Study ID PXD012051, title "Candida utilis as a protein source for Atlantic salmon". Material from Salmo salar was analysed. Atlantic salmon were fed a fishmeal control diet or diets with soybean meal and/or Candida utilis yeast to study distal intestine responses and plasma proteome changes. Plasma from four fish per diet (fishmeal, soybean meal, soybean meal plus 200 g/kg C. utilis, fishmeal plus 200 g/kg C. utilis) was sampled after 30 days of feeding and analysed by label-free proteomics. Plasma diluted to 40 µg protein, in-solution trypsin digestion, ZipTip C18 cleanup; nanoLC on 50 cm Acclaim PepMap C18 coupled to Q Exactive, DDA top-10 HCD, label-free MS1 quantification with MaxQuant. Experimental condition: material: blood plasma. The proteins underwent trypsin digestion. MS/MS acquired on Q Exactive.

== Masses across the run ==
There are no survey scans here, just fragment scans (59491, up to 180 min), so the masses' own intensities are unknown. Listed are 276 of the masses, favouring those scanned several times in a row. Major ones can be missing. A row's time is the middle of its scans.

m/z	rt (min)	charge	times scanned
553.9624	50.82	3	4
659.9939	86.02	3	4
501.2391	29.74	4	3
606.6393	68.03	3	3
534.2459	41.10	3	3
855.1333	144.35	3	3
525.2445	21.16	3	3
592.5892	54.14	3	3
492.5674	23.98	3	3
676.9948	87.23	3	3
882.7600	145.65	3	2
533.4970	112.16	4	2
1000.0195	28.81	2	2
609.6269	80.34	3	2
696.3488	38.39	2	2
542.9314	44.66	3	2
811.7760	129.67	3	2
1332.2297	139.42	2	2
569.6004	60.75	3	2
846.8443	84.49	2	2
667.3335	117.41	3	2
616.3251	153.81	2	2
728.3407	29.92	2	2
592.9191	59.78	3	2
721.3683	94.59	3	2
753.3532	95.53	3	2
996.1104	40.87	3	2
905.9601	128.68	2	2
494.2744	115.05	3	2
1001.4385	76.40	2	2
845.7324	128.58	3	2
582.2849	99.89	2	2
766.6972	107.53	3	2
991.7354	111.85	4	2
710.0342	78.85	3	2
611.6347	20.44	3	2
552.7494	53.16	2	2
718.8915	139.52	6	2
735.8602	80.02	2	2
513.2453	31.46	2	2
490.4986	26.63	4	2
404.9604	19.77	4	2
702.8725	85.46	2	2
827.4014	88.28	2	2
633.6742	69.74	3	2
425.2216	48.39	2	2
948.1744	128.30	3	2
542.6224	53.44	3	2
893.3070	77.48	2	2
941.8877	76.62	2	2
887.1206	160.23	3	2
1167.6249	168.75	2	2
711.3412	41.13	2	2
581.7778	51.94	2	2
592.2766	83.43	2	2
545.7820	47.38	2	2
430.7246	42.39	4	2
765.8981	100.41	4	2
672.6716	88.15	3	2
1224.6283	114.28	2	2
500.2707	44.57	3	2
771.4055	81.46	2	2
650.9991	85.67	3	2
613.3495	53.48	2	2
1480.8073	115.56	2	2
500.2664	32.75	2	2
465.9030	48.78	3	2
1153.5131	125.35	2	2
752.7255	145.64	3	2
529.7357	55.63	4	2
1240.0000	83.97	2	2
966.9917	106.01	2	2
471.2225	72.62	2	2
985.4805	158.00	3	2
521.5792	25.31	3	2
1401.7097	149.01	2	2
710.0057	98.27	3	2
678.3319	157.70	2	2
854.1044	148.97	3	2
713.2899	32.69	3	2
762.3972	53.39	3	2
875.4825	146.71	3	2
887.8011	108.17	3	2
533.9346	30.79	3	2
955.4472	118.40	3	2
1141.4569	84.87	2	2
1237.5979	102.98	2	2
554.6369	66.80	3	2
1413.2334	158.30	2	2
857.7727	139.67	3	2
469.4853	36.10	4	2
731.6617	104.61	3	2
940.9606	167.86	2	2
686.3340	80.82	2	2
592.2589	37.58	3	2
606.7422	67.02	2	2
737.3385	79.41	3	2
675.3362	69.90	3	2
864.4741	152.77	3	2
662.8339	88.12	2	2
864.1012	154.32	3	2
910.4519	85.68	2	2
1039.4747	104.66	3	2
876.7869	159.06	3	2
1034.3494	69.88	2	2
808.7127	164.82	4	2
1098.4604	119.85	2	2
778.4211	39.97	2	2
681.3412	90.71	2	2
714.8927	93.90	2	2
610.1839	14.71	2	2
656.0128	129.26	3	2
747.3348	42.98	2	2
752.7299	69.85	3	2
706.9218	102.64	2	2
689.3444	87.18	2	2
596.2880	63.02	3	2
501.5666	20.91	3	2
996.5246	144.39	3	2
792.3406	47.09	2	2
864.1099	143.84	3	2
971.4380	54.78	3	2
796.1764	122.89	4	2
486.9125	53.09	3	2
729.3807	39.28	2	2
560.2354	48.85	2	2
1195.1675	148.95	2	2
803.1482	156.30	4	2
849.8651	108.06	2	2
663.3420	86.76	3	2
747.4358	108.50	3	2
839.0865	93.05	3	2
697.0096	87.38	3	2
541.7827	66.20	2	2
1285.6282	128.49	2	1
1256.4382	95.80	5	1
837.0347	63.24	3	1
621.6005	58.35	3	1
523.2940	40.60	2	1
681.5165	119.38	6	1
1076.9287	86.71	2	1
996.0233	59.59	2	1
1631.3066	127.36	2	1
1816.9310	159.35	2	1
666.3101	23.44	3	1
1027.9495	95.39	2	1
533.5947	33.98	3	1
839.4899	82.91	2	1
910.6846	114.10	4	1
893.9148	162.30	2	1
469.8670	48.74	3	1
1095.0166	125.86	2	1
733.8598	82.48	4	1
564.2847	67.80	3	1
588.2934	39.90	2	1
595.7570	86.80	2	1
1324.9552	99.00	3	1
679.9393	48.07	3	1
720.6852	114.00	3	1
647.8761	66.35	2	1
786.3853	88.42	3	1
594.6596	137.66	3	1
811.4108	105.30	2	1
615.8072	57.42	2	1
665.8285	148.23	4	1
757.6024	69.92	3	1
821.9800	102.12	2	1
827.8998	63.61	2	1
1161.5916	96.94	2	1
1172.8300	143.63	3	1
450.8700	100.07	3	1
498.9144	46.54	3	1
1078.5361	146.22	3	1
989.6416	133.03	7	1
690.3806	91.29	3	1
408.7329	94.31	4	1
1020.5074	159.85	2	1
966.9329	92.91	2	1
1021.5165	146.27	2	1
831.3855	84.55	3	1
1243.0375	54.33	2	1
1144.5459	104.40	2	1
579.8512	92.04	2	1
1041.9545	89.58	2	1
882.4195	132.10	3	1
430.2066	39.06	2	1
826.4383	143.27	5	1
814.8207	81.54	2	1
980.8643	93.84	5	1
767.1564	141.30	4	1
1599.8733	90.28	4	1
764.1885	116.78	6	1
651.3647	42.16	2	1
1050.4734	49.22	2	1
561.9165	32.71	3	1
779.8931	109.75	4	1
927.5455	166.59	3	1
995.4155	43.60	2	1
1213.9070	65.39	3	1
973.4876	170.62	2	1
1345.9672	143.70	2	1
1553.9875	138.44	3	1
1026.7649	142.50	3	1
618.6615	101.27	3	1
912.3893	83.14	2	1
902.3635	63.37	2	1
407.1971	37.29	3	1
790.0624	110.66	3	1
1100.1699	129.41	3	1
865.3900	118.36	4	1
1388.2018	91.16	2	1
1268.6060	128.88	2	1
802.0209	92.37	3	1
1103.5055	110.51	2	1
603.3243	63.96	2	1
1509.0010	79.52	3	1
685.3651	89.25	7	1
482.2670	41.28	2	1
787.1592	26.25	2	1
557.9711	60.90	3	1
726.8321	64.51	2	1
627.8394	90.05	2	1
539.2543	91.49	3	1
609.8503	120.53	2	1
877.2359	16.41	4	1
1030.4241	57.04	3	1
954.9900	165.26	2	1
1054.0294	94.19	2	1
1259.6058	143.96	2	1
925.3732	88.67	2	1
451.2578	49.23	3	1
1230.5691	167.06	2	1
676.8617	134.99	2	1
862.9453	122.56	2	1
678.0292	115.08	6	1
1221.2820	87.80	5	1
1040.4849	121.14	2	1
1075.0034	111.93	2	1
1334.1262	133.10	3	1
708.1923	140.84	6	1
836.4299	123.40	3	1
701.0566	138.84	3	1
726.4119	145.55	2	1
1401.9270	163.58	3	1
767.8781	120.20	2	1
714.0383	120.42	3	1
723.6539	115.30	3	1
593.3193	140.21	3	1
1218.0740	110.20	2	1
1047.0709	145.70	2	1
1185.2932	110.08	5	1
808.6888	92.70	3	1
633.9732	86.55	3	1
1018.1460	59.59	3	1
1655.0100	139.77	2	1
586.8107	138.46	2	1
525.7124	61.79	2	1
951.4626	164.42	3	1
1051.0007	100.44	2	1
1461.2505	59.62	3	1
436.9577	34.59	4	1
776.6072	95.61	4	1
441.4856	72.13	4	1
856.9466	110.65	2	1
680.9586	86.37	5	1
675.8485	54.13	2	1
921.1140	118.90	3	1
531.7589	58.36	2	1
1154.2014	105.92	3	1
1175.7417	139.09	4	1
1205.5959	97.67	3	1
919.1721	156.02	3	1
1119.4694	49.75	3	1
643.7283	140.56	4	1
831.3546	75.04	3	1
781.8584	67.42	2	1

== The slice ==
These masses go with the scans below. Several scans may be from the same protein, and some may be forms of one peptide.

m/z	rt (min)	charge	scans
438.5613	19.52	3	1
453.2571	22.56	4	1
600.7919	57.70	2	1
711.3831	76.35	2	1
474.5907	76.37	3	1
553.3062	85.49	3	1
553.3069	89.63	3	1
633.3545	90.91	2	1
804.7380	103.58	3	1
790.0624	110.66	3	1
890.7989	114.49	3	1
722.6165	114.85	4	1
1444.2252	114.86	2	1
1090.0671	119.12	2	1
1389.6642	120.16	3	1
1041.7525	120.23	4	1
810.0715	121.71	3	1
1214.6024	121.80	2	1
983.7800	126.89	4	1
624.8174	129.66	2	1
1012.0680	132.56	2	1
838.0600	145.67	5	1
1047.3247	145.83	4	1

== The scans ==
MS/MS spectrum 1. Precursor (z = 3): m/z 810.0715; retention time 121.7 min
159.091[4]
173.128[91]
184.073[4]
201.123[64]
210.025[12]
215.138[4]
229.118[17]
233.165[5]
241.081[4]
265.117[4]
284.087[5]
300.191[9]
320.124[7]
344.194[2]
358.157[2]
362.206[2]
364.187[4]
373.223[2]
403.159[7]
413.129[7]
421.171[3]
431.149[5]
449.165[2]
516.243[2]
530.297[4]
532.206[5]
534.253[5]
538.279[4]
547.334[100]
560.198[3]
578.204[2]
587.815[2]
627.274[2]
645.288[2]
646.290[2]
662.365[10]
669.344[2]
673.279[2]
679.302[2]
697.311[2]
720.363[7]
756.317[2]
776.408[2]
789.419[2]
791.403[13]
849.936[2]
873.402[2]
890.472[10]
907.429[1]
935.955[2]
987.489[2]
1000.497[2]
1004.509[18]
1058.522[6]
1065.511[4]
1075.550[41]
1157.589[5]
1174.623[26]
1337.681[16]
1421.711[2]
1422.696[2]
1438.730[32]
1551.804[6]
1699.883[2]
Likeliest peptide: SIVEEGDFITYVANVEDPFKR [0.99]
Protein: Complement C5 isoform X1 (c5, A0A1S3PRG9)
Fragment ions: a2 = 173.128 | b2 = 201.123 | internal-IT = 215.138 | internal-VE = 229.118 | internal-TY = 265.117 | b3 = 300.191 | internal-GDF = 320.124 | internal-FIT-H2O = 344.194 | internal-VEE = 358.157 | internal-FIT = 362.206 | internal-TYV = 364.187 | internal-PFK = 373.223 | internal-EGDF = 449.165 | y9^2+ = 538.279 | y4 = 547.334 | y10^2+ = 587.815 | y5 = 662.365 | y11^2+ = 669.344 | y13^2+ = 776.408 | y6 = 791.403 | y14^2+ = 849.936 | y7 = 890.472 | y8-NH3 = 987.489 | y17^2+ = 1000.497 | y8 = 1004.509 | y9-NH3 = 1058.522 | y9 = 1075.550 | y10-NH3 = 1157.589 | y10 = 1174.623 | y11 = 1337.681 | y12-NH3 = 1421.711 | y12 = 1438.730 | y13 = 1551.804

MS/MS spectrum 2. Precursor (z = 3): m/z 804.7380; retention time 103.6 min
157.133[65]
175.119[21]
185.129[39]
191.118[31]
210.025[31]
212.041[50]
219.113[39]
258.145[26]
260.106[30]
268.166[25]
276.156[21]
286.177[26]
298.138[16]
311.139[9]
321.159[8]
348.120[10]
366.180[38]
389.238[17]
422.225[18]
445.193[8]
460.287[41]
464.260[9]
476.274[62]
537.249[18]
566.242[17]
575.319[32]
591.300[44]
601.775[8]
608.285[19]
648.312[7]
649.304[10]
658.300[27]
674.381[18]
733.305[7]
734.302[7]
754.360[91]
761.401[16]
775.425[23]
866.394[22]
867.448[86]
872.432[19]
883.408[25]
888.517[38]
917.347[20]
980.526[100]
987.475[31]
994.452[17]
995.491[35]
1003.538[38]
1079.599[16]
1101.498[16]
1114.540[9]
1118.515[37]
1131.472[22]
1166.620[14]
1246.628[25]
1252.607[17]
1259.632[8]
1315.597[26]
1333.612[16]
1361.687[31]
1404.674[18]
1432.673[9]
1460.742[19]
Likeliest peptide: ALTLDDRDSMQSVILYDSLEK [0.99]
Protein: Complement C5 isoform X1 (c5, A0A1S3PRG9)
Fragment ions: a2 = 157.133 | b2 = 185.129 | y2-H2O = 258.145 | internal-MQ = 260.106 | b3-H2O = 268.166 | y2 = 276.156 | b3 = 286.177 | y3 = 389.238 | internal-TLDD = 445.193 | y4 = 476.274 | y5 = 591.300 | b12-H2O^2+ = 658.300 | y6 = 754.360 | y7 = 867.448 | b8-NH3 = 883.408 | y8 = 980.526 | b9 = 987.475 | y9 = 1079.599 | b10-NH3 = 1101.498 | y19^2+ = 1114.540 | b10 = 1118.515 | b12-H2O = 1315.597 | b12 = 1333.612 | a13 = 1404.674 | b13 = 1432.673

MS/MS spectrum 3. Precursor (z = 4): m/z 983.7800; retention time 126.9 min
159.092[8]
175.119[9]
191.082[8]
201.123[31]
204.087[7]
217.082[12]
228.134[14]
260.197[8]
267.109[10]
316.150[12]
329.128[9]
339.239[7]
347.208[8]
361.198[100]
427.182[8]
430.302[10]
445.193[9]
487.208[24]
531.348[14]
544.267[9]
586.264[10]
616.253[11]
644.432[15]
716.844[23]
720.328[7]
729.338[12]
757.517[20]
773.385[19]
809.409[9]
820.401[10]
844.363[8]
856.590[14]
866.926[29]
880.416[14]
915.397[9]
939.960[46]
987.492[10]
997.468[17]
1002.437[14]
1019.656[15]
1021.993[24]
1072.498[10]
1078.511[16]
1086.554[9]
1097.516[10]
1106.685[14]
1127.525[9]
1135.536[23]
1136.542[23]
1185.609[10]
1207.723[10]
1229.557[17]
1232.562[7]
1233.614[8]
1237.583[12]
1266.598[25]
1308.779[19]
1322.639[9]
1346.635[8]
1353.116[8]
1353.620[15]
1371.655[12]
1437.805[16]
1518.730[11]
Likeliest peptide: YWHEIDASLNPLKPDKVSAQTVETTSYVLLTGLIK selected as M+2 [0.98]
Protein: Complement C5 isoform X1 (c5, A0A1S3PRG9)
Fragment ions: immonium W = 159.092 | y2 = 260.197 | internal-PLK = 339.239 | y4 = 430.302 | b3 = 487.208 | y5 = 531.348 | b4 = 616.253 | y6 = 644.432 | b5 = 729.338 | y7 = 757.517 | b6 = 844.363 | y8 = 856.590 | b7 = 915.397 | b8 = 1002.437 | y9 = 1019.656 | b9-H2O = 1097.516 | y10 = 1106.685 | y11 = 1207.723 | b10 = 1229.557 | y12 = 1308.779 | y13 = 1437.805

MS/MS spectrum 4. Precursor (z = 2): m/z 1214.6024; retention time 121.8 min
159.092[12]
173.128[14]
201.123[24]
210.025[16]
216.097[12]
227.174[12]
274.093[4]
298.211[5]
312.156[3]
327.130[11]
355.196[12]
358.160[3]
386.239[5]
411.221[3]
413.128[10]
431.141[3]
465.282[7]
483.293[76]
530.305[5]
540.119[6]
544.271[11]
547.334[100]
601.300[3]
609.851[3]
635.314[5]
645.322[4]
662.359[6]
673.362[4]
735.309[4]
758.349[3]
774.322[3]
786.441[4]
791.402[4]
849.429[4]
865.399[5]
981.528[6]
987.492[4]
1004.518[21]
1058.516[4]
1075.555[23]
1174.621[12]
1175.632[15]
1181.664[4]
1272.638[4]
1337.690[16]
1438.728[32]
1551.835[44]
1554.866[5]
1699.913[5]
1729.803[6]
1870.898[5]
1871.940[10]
The same neutral mass as scan 1, in a different charge state and at about the same time. Recurring here: that scan's y5, y6, y8, y9, y10, y11, y12 and y13.
Likeliest peptide: SIVEEGDFITYVANVEDPFKR [0.99]
Protein: Complement C5 isoform X1 (c5, A0A1S3PRG9)
Fragment ions: a2 = 173.128 | b2 = 201.123 | internal-VEE = 358.160 | b4-H2O = 411.221 | internal-EEGD = 431.141 | y4-NH3 = 530.305 | y4 = 547.334 | y5 = 662.359 | y6 = 791.402 | y8-NH3 = 987.492 | y8 = 1004.518 | y9-NH3 = 1058.516 | y9 = 1075.555 | y10 = 1174.621 | y10 isotope = 1175.632 | y11 = 1337.690 | y12 = 1438.728 | y13 = 1551.835 | y16 = 1870.898

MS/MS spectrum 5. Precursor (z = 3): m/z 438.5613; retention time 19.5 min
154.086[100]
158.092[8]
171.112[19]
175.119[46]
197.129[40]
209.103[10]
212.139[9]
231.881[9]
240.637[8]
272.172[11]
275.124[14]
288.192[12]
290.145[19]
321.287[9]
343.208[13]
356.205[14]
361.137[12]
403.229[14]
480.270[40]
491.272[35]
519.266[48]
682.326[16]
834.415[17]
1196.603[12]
Likeliest peptide: RAAGYISDHAPR [0.99]
Protein: Complement C5 isoform X1 (c5, A0A1S3PRG9)
Fragment ions: y1-NH3 = 158.092 | y1 = 175.119 | internal-HA = 209.103 | y4^2+ = 240.637 | y2 = 272.172 | y3 = 343.208 | b4 = 356.205 | y4 = 480.270 | a5 = 491.272 | b5 = 519.266 | y6 = 682.326 | b8 = 834.415

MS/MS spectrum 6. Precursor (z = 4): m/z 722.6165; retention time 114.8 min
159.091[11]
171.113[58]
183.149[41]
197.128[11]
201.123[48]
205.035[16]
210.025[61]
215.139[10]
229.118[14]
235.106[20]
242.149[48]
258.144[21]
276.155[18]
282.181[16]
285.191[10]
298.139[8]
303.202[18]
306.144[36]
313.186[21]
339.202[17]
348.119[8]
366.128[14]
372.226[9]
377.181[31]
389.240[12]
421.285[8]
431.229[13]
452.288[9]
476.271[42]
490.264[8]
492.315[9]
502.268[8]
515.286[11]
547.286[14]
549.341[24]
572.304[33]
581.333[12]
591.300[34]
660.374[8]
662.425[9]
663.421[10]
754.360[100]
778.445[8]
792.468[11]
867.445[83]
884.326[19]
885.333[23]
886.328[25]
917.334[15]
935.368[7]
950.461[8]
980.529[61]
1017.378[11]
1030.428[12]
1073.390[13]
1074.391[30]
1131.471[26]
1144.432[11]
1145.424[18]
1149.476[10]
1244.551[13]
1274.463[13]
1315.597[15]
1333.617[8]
Relative to scan 2, the neutral mass is about 475.24 Da heavier. The peaks in common include scan 2's y2, y3, y4, y5, y6, y7 and y8. Shifted by that mass: scan 2's b2 to 660.374 (b7 here).
Likeliest peptide: AVAAYALTLDDRDSMQSVILYDSLEK [0.90]
Protein: Complement C5 isoform X1 (c5, A0A1S3PRG9)
Fragment ions: b2 = 171.113 | b3 = 242.149 | y2-H2O = 258.144 | y2 = 276.155 | a4 = 285.191 | internal-AAY = 306.144 | b4 = 313.186 | internal-YDS-H2O = 348.119 | internal-YDS = 366.128 | internal-AAYA = 377.181 | y3 = 389.240 | y4 = 476.271 | b6 = 547.286 | y5 = 591.300 | b7 = 660.374 | y6 = 754.360 | y7 = 867.445 | y8 = 980.529

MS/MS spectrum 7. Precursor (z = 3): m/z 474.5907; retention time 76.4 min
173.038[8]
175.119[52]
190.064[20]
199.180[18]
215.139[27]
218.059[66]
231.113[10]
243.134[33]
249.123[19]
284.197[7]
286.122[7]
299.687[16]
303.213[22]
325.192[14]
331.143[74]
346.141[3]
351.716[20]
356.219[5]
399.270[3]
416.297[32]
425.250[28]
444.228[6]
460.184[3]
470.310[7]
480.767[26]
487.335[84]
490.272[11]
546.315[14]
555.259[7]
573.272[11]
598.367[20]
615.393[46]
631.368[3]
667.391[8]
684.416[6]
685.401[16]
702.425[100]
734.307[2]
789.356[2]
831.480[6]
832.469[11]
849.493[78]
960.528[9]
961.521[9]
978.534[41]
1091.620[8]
Likeliest peptide: C[+57.0215]GLLEFSQALKR [0.99]
Protein: Complement C5 isoform X1 (c5, A0A1S3PRG9)
Fragment ions: y1 = 175.119 | a2 = 190.064 | internal-LE-CO = 215.139 | b2 = 218.059 | internal-LE = 243.134 | internal-GLL = 284.197 | y5-NH3^2+ = 299.687 | y2 = 303.213 | b3 = 331.143 | y6^2+ = 351.716 | internal-LLE = 356.219 | y3-NH3 = 399.270 | y3 = 416.297 | y7^2+ = 425.250 | b4 = 444.228 | y4-NH3 = 470.310 | y8-H2O^2+ = 480.767 | y4 = 487.335 | y9^2+ = 546.315 | b5-H2O = 555.259 | b5 = 573.272 | y5-NH3 = 598.367 | y5 = 615.393 | y11^2+ = 631.368 | y6-H2O = 684.416 | y6-NH3 = 685.401 | y6 = 702.425 | b7-H2O = 789.356 | y7-H2O = 831.480 | y7-NH3 = 832.469 | y7 = 849.493 | y8-H2O = 960.528 | y8 = 978.534 | y9 = 1091.620

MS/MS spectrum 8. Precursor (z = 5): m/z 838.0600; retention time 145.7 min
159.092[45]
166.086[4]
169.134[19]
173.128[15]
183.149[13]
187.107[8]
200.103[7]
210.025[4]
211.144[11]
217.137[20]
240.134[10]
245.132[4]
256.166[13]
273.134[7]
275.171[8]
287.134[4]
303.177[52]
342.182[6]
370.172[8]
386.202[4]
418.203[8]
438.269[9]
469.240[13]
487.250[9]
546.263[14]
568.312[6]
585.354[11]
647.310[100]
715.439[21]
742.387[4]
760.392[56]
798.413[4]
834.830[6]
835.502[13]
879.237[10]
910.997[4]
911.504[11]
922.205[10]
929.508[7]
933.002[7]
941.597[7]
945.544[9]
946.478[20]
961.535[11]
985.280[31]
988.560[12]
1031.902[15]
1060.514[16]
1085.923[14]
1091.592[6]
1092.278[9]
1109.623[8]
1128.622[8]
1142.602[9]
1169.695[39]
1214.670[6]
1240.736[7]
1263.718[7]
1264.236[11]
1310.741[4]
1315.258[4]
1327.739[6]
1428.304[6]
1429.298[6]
Likeliest peptide: VSAQTVETTSYVLLTGLIKAKHNYALPIINWLTQDQR selected as M+1 [0.80] / VSAQTVETTSYVLLTGLIKAKHN[+0.9840]YALPIINWLTQDQR [0.05]
Protein: Complement C5 isoform X1 (c5, A0A1S3PRG9)
Fragment ions under the best match: immonium W = 159.092 | internal-LP-CO = 183.149 | b2 = 187.107 | internal-AQ = 200.103 | internal-LP = 211.144 | b3-H2O = 240.134 | internal-SAQ = 287.134 | y2 = 303.177 | b4 = 386.202 | y3 = 418.203 | internal-PIIN = 438.269 | b5-H2O = 469.240 | b5 = 487.250 | y4 = 546.263 | b6-H2O = 568.312 | y5 = 647.310 | y6-H2O = 742.387 | y6 = 760.392 | y7 = 946.478 | y8 = 1060.514

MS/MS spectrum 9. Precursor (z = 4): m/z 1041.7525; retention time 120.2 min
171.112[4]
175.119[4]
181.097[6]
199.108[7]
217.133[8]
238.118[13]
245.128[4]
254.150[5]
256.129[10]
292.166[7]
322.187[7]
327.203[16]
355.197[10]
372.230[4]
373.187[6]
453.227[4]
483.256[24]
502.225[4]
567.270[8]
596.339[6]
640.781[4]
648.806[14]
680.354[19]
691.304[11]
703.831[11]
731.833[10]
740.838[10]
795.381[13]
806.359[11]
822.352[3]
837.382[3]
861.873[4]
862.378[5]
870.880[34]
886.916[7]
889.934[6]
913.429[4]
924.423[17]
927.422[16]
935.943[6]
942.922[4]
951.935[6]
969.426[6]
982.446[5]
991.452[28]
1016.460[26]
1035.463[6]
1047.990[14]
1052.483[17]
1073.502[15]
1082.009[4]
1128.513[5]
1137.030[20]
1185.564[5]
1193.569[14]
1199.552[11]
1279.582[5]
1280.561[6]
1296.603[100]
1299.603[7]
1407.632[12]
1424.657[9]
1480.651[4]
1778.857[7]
Likeliest peptide: YKPPPNEAFTDSSHTVMEIQLPTGVQPFQEDLNMFR [0.90]
Protein: Complement C5 isoform X1 (c5, A0A1S3PRG9)
Fragment ions: internal-PT-CO = 171.112 | y1 = 175.119 | internal-PT-H2O = 181.097 | internal-PT = 199.108 | internal-PF-CO = 217.133 | internal-PTG-H2O = 238.118 | internal-PF = 245.128 | internal-PTG = 256.129 | b2 = 292.166 | y2 = 322.187 | internal-PTGV = 355.197 | internal-QPF = 373.187 | y3 = 453.227 | internal-PTGVQ = 483.256 | y4 = 567.270 | y10^2+ = 648.806 | y5 = 680.354 | y11-H2O^2+ = 703.831 | y6 = 795.381 | y15^2+ = 889.934 | y7 = 924.423 | b17^2+ = 951.935 | b18^2+ = 1016.460 | y8-NH3 = 1035.463 | y8 = 1052.483 | b20-NH3^2+ = 1128.513 | b20^2+ = 1137.030 | b21^2+ = 1193.569 | y9 = 1199.552 | y10-NH3 = 1279.582 | y10 = 1296.603 | y11-NH3 = 1407.632 | y11 = 1424.657 | y15 = 1778.857

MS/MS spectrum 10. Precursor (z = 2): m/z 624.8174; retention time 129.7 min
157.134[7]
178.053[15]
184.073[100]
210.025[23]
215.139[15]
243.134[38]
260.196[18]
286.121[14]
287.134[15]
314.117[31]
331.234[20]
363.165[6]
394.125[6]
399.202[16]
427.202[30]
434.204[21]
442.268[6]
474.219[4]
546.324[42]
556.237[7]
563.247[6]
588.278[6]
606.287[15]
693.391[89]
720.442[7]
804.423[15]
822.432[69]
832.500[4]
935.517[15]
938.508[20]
Likeliest peptide: C[+39.9949]GLLEFSQALK [0.70]
Protein: Complement C5 isoform X1 (c5, A0A1S3PRG9), if the peptide is right
Fragment ions: internal-LE-CO = 215.139 | internal-LE = 243.134 | y2 = 260.196 | a3 = 286.121 | internal-SQA = 287.134 | b3 = 314.117 | y3 = 331.234 | internal-FSQ = 363.165 | a4 = 399.202 | b4 = 427.202 | internal-FSQA = 434.204 | y4-NH3 = 442.268 | y5 = 546.324 | b5 = 556.237 | y6 = 693.391 | y7-H2O = 804.423 | y7 = 822.432 | y8 = 935.517

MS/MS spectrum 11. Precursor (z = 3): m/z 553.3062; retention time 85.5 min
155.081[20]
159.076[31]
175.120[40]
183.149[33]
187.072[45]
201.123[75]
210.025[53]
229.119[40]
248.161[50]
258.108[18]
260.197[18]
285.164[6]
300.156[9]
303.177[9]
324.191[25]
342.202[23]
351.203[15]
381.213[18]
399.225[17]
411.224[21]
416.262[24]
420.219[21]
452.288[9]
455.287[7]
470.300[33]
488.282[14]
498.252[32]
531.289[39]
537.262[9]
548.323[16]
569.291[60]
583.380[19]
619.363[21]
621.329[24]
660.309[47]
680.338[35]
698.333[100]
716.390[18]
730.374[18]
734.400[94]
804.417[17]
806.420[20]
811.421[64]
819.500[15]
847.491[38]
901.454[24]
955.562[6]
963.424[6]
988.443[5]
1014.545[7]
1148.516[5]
Likeliest peptide: YTKLDLLIEASYTK [0.99]
Protein: Complement C5 isoform X1 (c5, A0A1S3PRG9)
Fragment ions: y2 = 248.161 | internal-LDL = 342.202 | y3 = 411.224 | internal-LDLL = 455.287 | internal-KLDL = 470.300 | b4-H2O = 488.282 | y4 = 498.252 | y5 = 569.291 | b5 = 621.329 | y6 = 698.333 | b6-H2O = 716.390 | b6 = 734.400 | y7 = 811.421 | a7 = 819.500 | b7 = 847.491

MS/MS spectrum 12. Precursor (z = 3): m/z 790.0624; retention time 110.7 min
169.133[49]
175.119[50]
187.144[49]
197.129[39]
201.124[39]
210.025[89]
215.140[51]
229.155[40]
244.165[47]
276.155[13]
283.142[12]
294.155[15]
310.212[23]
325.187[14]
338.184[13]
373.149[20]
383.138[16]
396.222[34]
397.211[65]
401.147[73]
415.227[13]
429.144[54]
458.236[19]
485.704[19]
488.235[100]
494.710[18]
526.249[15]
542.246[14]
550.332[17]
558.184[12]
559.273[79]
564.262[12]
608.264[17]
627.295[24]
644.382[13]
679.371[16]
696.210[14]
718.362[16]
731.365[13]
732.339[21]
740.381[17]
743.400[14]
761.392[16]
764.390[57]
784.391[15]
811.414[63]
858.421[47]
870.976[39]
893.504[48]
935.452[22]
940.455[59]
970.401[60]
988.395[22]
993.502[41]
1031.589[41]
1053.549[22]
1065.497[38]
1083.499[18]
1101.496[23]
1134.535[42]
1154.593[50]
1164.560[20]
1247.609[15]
Likeliest peptide: GGGFHSTQDTILTLEALTEYSK [0.90]
Protein: Complement C5 isoform X1 (c5, A0A1S3PRG9)
Fragment ions: y3 = 397.211 | b10-H2O^2+ = 485.704 | b10^2+ = 494.710 | y4 = 526.249 | b11-H2O^2+ = 542.246 | y5 = 627.295 | y6 = 740.381 | prec-NH3^3+ = 784.391 | y7 = 811.414 | y8 = 940.455 | b10-H2O = 970.401 | b10 = 988.395 | y9 = 1053.549 | b11-H2O = 1083.499 | b11 = 1101.496 | y10 = 1154.593

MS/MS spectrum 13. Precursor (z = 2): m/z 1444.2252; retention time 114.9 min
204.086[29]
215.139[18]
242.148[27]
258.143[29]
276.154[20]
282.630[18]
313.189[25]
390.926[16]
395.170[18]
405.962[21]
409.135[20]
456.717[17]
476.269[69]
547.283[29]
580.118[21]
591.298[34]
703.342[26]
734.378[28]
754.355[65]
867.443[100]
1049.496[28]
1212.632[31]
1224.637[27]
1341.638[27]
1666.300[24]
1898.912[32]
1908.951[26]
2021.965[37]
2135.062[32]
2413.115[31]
Same neutral mass as scan 6, at another charge and at about the same time. Shared peaks include that scan's b3, b4, b6, y2, y4, y5, y6 and y7.
Likeliest peptide: AVAAYALTLDDRDSMQSVILYDSLEK [0.90]
Protein: Complement C5 isoform X1 (c5, A0A1S3PRG9)
Fragment ions: internal-LT = 215.139 | b3 = 242.148 | y2-H2O = 258.143 | y2 = 276.154 | b4 = 313.189 | y4 = 476.269 | b6 = 547.283 | y5 = 591.298 | y6 = 754.355 | y7 = 867.443 | y16 = 1898.912

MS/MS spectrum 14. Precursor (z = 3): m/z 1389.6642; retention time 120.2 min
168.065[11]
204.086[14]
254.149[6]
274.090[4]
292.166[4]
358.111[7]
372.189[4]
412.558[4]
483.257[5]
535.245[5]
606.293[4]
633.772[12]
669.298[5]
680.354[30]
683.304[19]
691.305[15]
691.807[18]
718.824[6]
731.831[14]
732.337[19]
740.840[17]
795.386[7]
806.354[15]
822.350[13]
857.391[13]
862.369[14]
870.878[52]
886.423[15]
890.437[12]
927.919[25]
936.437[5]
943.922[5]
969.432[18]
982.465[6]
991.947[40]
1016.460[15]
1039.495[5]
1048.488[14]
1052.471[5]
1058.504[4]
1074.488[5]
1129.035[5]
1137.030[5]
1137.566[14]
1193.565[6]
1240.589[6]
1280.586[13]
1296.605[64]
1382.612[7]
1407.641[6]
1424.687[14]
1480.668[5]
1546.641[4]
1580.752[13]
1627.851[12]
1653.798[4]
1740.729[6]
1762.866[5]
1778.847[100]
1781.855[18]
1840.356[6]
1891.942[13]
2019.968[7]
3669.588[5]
Likeliest peptide: YKPPPNEAFTDSSHTVMEIQLPTGVQPFQEDLNMFR selected as M+3 [0.90]
Protein: Complement C5 isoform X1 (c5, A0A1S3PRG9)
Fragment ions: b2 = 292.166 | b3-NH3 = 372.189 | internal-PTGVQ = 483.257 | internal-PPPNEA = 606.293 | y5 = 680.354 | y6 = 795.386 | b16^2+ = 886.423 | b18^2+ = 1016.460 | y8 = 1052.471 | b20^2+ = 1137.030 | b21^2+ = 1193.565 | y10 = 1296.605 | y11-NH3 = 1407.641 | y11 = 1424.687 | y13 = 1580.752 | y15 = 1778.847 | y16 = 1891.942 | y17 = 2019.968

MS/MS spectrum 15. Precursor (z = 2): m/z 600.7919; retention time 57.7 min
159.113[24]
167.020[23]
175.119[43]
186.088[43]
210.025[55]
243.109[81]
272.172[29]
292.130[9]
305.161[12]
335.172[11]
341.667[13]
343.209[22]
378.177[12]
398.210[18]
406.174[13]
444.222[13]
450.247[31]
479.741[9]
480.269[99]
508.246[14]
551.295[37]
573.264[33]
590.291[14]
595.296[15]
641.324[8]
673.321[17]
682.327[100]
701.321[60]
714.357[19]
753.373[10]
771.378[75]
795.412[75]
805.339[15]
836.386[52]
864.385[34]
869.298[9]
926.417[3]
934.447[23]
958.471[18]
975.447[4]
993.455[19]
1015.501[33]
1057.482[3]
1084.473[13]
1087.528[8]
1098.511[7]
Relative to scan 5, the neutral mass is about 113.09 Da lighter. Shared peaks include scan 5's y1, y2, y3, y4 and y6. Moved by the same mass: scan 5's b4 to 243.109 (b3 here), b5 to 406.174 (b4 here).
Likeliest peptide: [+43.0058]-AAGYISDHAPR [0.85]
Protein: Complement C5 isoform X1 (c5, A0A1S3PRG9)
Fragment ions: y1 = 175.119 | b2 = 186.088 | b3 = 243.109 | y2 = 272.172 | internal-AGY = 292.130 | y6^2+ = 341.667 | y3 = 343.209 | a4 = 378.177 | y7^2+ = 398.210 | b4 = 406.174 | y8^2+ = 479.741 | y4 = 480.269 | y9^2+ = 508.246 | y5 = 595.296 | y6 = 682.327 | y7 = 795.412 | y8 = 958.471 | y9 = 1015.501

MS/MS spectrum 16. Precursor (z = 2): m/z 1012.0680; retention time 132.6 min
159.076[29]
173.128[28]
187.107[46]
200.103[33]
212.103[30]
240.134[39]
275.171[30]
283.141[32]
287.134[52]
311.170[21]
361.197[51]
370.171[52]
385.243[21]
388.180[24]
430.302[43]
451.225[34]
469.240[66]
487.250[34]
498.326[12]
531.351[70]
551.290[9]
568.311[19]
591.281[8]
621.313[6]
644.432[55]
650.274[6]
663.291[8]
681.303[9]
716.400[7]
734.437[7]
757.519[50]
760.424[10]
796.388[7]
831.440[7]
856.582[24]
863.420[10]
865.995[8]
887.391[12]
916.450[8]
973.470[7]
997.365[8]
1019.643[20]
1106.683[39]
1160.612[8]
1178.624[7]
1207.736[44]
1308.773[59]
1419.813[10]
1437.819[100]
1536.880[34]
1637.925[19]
Likeliest peptide: VSAQTVETTSYVLLTGLIK [0.99]
Protein: Complement C5 isoform X1 (c5, A0A1S3PRG9)
Fragment ions: internal-SA = 159.076 | b2 = 187.107 | internal-AQ = 200.103 | b3-H2O = 240.134 | internal-SAQ = 287.134 | internal-LLTG = 385.243 | internal-SAQT = 388.180 | y4 = 430.302 | b5-H2O = 469.240 | b5 = 487.250 | y5 = 531.351 | b6-H2O = 568.311 | y6 = 644.432 | y7 = 757.519 | y14-NH3^2+ = 760.424 | y8 = 856.582 | y9 = 1019.643 | y10 = 1106.683 | y11 = 1207.736 | y12 = 1308.773 | y13-H2O = 1419.813 | y13 = 1437.819 | y14 = 1536.880 | y15 = 1637.925

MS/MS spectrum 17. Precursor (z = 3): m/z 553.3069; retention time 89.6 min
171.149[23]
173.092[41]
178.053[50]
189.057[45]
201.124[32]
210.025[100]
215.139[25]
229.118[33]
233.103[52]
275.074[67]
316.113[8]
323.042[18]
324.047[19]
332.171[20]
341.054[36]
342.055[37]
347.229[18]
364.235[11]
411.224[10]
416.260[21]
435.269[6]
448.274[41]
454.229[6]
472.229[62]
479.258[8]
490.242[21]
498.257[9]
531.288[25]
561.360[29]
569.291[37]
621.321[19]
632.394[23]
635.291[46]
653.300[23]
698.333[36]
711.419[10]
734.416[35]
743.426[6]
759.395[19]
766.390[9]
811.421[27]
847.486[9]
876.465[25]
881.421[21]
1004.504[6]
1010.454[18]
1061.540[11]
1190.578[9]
Same precursor as scan 11, but 4 min later. Shared peaks include scan 11's b5, b6, b7, y3, y4, y5, y6 and y7.
Likeliest peptide: YTKLDLLIEASYTK [0.90]
Protein: Complement C5 isoform X1 (c5, A0A1S3PRG9)
Fragment ions: y3 = 411.224 | y4 = 498.257 | y5 = 569.291 | b5 = 621.321 | y6 = 698.333 | b6 = 734.416 | y7 = 811.421 | b7 = 847.486

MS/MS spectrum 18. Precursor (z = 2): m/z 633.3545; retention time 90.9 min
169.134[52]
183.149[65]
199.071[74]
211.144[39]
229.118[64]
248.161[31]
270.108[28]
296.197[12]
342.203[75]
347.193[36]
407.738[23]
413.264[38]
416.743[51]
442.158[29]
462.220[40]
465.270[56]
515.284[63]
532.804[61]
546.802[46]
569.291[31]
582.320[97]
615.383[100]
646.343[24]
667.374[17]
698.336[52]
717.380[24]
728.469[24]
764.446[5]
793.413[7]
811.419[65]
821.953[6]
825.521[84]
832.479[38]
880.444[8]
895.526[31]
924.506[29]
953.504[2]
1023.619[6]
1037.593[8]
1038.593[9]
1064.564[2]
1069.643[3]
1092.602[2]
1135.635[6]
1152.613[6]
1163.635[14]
Compared with scan 11, the neutral mass is about 392.20 Da lighter. Shared peaks include scan 11's y2, y5, y6 and y7. Moved by the same mass: that scan's b6 to 342.203 (b3 here).
Likeliest peptide: LDLLIEASYTK [0.99]
Protein: Complement C5 isoform X1 (c5, A0A1S3PRG9)
Fragment ions: b2 = 229.118 | y2 = 248.161 | b3 = 342.203 | y5 = 569.291 | y6 = 698.336 | y7-H2O = 793.413 | y7 = 811.419 | y8 = 924.506 | y9 = 1037.593 | y9 isotope = 1038.593 | y10 = 1152.613

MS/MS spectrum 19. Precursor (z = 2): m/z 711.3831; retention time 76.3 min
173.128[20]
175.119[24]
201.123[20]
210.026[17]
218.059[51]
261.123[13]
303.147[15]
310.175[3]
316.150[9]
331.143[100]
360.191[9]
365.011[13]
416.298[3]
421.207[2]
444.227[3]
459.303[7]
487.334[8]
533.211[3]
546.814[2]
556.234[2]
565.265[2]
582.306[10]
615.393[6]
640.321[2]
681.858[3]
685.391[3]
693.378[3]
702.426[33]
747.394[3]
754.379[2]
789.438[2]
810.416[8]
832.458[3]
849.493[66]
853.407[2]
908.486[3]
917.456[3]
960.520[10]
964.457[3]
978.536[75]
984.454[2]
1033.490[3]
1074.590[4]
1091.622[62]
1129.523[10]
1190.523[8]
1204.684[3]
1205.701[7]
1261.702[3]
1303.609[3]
Same neutral mass as scan 7, in a different charge state and at about the same time. The peaks in common include that scan's y1, y3, y4, y5, y6, y7, y8 and y9.
Likeliest peptide: C[+57.0215]GLLEFSQALKR [0.99]
Protein: Complement C5 isoform X1 (c5, A0A1S3PRG9)
Fragment ions: y1 = 175.119 | b2 = 218.059 | a3 = 303.147 | b3 = 331.143 | y3 = 416.298 | b4 = 444.227 | y4 = 487.334 | y5 = 615.393 | y6 = 702.426 | y7 = 849.493 | y8-H2O = 960.520 | y8 = 978.536 | y9-NH3 = 1074.590 | y9 = 1091.622

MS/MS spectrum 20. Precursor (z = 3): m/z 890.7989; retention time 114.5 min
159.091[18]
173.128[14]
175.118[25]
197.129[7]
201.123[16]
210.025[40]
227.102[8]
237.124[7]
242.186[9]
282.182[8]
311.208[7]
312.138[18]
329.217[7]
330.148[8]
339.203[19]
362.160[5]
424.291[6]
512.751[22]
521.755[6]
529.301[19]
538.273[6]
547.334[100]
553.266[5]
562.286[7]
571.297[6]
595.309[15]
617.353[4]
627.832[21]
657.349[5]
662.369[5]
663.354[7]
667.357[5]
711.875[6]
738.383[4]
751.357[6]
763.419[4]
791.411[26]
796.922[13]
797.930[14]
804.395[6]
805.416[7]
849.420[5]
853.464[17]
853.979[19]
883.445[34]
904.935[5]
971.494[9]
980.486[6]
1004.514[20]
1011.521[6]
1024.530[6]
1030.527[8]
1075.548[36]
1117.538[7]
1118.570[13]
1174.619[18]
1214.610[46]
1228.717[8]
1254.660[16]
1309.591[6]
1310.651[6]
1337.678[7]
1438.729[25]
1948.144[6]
Likeliest peptide: IKSIVEEGDFITYVANVEDPFKR selected as M+1 [0.99]
Protein: Complement C5 isoform X1 (c5, A0A1S3PRG9)
Fragment ions: internal-SI-CO = 173.128 | y1 = 175.118 | internal-SI = 201.123 | b2 = 242.186 | b3-H2O = 311.208 | b3 = 329.217 | b4-H2O = 424.291 | y9^2+ = 538.273 | y4 = 547.334 | y5 = 662.369 | y6 = 791.411 | b14^2+ = 797.930 | b9 = 971.494 | y8 = 1004.514 | y9 = 1075.548 | b10 = 1118.570 | y10 = 1174.619 | y21^2+ = 1214.610 | y11 = 1337.678 | y12 = 1438.729

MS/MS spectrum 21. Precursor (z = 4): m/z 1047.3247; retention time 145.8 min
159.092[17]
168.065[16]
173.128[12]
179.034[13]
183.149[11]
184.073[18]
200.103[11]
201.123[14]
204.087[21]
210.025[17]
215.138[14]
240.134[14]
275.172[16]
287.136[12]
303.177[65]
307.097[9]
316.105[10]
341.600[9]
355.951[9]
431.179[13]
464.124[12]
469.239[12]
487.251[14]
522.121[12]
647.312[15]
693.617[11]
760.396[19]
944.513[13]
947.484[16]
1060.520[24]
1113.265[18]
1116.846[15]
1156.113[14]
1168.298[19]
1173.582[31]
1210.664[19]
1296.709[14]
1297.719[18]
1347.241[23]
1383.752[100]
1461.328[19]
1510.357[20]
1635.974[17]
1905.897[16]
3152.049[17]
Likeliest peptide: VSAQTVETTSYVLLTGLIKAKHNYALPIINWLTQDQR selected as M+1 [0.90]
Protein: Complement C5 isoform X1 (c5, A0A1S3PRG9)
Fragment ions: immonium W = 159.092 | internal-TV-CO = 173.128 | internal-AQ = 200.103 | internal-TV = 201.123 | internal-LT = 215.138 | b3-H2O = 240.134 | internal-SAQ = 287.136 | y2 = 303.177 | b5-H2O = 469.239 | b5 = 487.251 | y5 = 647.312 | y6 = 760.396 | y8 = 1060.520 | y9 = 1173.582 | y22^2+ = 1296.709 | y23^2+ = 1347.241 | y11 = 1383.752

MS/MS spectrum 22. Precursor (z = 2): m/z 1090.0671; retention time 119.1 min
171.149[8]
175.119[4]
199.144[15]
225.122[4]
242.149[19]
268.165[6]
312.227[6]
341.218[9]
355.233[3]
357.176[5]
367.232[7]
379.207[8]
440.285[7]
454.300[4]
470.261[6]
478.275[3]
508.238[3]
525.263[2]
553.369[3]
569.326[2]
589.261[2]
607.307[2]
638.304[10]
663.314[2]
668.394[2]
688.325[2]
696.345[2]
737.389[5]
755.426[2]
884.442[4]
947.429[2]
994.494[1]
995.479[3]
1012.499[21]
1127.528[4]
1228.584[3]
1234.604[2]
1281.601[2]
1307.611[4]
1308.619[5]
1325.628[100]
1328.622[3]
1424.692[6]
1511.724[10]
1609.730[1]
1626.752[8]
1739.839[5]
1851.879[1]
Likeliest peptide: VVLQLDSVPTDQFVC[+57.0215]VGFR [0.99]
Protein: Complement C5 isoform X1 (c5, A0A1S3PRG9)
Fragment ions: a2 = 171.149 | y1 = 175.119 | b2 = 199.144 | internal-LQ = 242.149 | b3 = 312.227 | internal-VLQ = 341.218 | internal-LQL = 355.233 | internal-QLD = 357.176 | y3 = 379.207 | b4 = 440.285 | internal-VLQL = 454.300 | internal-LQLD = 470.261 | y4 = 478.275 | b5 = 553.369 | internal-PTDQF = 589.261 | y5 = 638.304 | y11^2+ = 663.314 | b6 = 668.394 | internal-PTDQFV = 688.325 | b7 = 755.426 | y7 = 884.442 | y8-NH3 = 995.479 | y8 = 1012.499 | y9 = 1127.528 | y10 = 1228.584 | y11-H2O = 1307.611 | y11-H2O isotope = 1308.619 | y11 = 1325.628 | y12 = 1424.692 | y13 = 1511.724 | y14-NH3 = 1609.730 | y14 = 1626.752 | y15 = 1739.839

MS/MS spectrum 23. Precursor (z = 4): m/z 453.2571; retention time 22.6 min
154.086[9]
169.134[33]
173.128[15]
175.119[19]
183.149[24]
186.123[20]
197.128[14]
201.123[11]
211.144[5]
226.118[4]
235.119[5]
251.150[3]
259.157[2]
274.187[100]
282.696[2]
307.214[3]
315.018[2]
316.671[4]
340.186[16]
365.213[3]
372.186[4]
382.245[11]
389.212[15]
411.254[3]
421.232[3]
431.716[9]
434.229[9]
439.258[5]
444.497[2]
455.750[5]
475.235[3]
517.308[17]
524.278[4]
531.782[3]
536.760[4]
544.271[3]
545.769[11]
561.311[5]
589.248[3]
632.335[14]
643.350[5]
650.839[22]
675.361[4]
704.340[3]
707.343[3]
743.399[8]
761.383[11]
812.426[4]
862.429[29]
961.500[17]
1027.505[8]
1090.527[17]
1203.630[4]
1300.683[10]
Likeliest peptide: KPVGKPIEVTEDKDVR [0.99]
Protein: Complement C5 isoform X1 (c5, A0A1S3PRG9)
Fragment ions: internal-PV-CO = 169.134 | internal-VT-CO = 173.128 | y1 = 175.119 | internal-PI-CO = 183.149 | internal-GK = 186.123 | internal-PV = 197.128 | internal-VT = 201.123 | internal-PI = 211.144 | y4^2+ = 259.157 | y2 = 274.187 | b3-H2O = 307.214 | y5^2+ = 316.671 | internal-PIE = 340.186 | b4-NH3 = 365.213 | y3-NH3 = 372.186 | b4 = 382.245 | y3 = 389.212 | y15^4+ = 421.232 | y7^2+ = 431.716 | y11^3+ = 434.229 | internal-PIEV = 439.258 | y4 = 517.308 | y9-H2O^2+ = 536.760 | y9^2+ = 545.769 | y15^3+ = 561.311 | y5 = 632.335 | y11^2+ = 650.839 | y13^2+ = 743.399 | y6 = 761.383 | y7 = 862.429 | y8 = 961.500 | y9 = 1090.527 | y10 = 1203.630 | y11 = 1300.683

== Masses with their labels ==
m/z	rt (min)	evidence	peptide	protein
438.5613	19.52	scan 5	RAAGYISDHAPR	Complement C5 isoform X1 (A0A1S3PRG9)
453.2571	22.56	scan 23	KPVGKPIEVTEDKDVR	Complement C5 isoform X1 (A0A1S3PRG9)
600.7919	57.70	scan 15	[+43.0058]-AAGYISDHAPR	Complement C5 isoform X1 (A0A1S3PRG9)
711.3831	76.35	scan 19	C[+57.0215]GLLEFSQALKR	Complement C5 isoform X1 (A0A1S3PRG9)
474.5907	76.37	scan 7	C[+57.0215]GLLEFSQALKR	Complement C5 isoform X1 (A0A1S3PRG9)
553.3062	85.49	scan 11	YTKLDLLIEASYTK	Complement C5 isoform X1 (A0A1S3PRG9)
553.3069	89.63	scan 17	YTKLDLLIEASYTK	Complement C5 isoform X1 (A0A1S3PRG9)
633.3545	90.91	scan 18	LDLLIEASYTK	Complement C5 isoform X1 (A0A1S3PRG9)
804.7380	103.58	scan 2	ALTLDDRDSMQSVILYDSLEK	Complement C5 isoform X1 (A0A1S3PRG9)
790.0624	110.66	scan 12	GGGFHSTQDTILTLEALTEYSK	Complement C5 isoform X1 (A0A1S3PRG9)
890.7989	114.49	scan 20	IKSIVEEGDFITYVANVEDPFKR selected as M+1	Complement C5 isoform X1 (A0A1S3PRG9)
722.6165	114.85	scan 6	AVAAYALTLDDRDSMQSVILYDSLEK	Complement C5 isoform X1 (A0A1S3PRG9)
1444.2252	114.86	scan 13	AVAAYALTLDDRDSMQSVILYDSLEK	Complement C5 isoform X1 (A0A1S3PRG9)
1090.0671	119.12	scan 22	VVLQLDSVPTDQFVC[+57.0215]VGFR	Complement C5 isoform X1 (A0A1S3PRG9)
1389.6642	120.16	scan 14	YKPPPNEAFTDSSHTVMEIQLPTGVQPFQEDLNMFR selected as M+3	Complement C5 isoform X1 (A0A1S3PRG9)
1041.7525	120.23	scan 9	YKPPPNEAFTDSSHTVMEIQLPTGVQPFQEDLNMFR	Complement C5 isoform X1 (A0A1S3PRG9)
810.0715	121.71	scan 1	SIVEEGDFITYVANVEDPFKR	Complement C5 isoform X1 (A0A1S3PRG9)
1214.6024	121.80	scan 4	SIVEEGDFITYVANVEDPFKR	Complement C5 isoform X1 (A0A1S3PRG9)
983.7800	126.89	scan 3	YWHEIDASLNPLKPDKVSAQTVETTSYVLLTGLIK selected as M+2	Complement C5 isoform X1 (A0A1S3PRG9)
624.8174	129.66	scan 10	C[+39.9949]GLLEFSQALK (uncertain)	Complement C5 isoform X1 (A0A1S3PRG9), if the peptide is right
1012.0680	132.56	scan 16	VSAQTVETTSYVLLTGLIK	Complement C5 isoform X1 (A0A1S3PRG9)
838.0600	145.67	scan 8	VSAQTVETTSYVLLTGLIKAKHNYALPIINWLTQDQR selected as M+1 (uncertain)	Complement C5 isoform X1 (A0A1S3PRG9)
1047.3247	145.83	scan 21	VSAQTVETTSYVLLTGLIKAKHNYALPIINWLTQDQR selected as M+1	Complement C5 isoform X1 (A0A1S3PRG9)

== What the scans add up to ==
- Scans 1, 2, 3, 4, 5, 6, 7, 8, 9, 11, 12, 13, 14, 15, 16, 17, 18, 19, 20, 21, 22 and 23: 16 peptides of Complement C5 isoform X1 (c5, A0A1S3PRG9). These scans cover residues 1174-1196, 1204-1229, 1242-1294, 1296-1317, 1321-1334, 1348-1363, 1422-1457, 1474-1492 and 1580-1602 of its 1692 residues. Scan 10 may belong here too.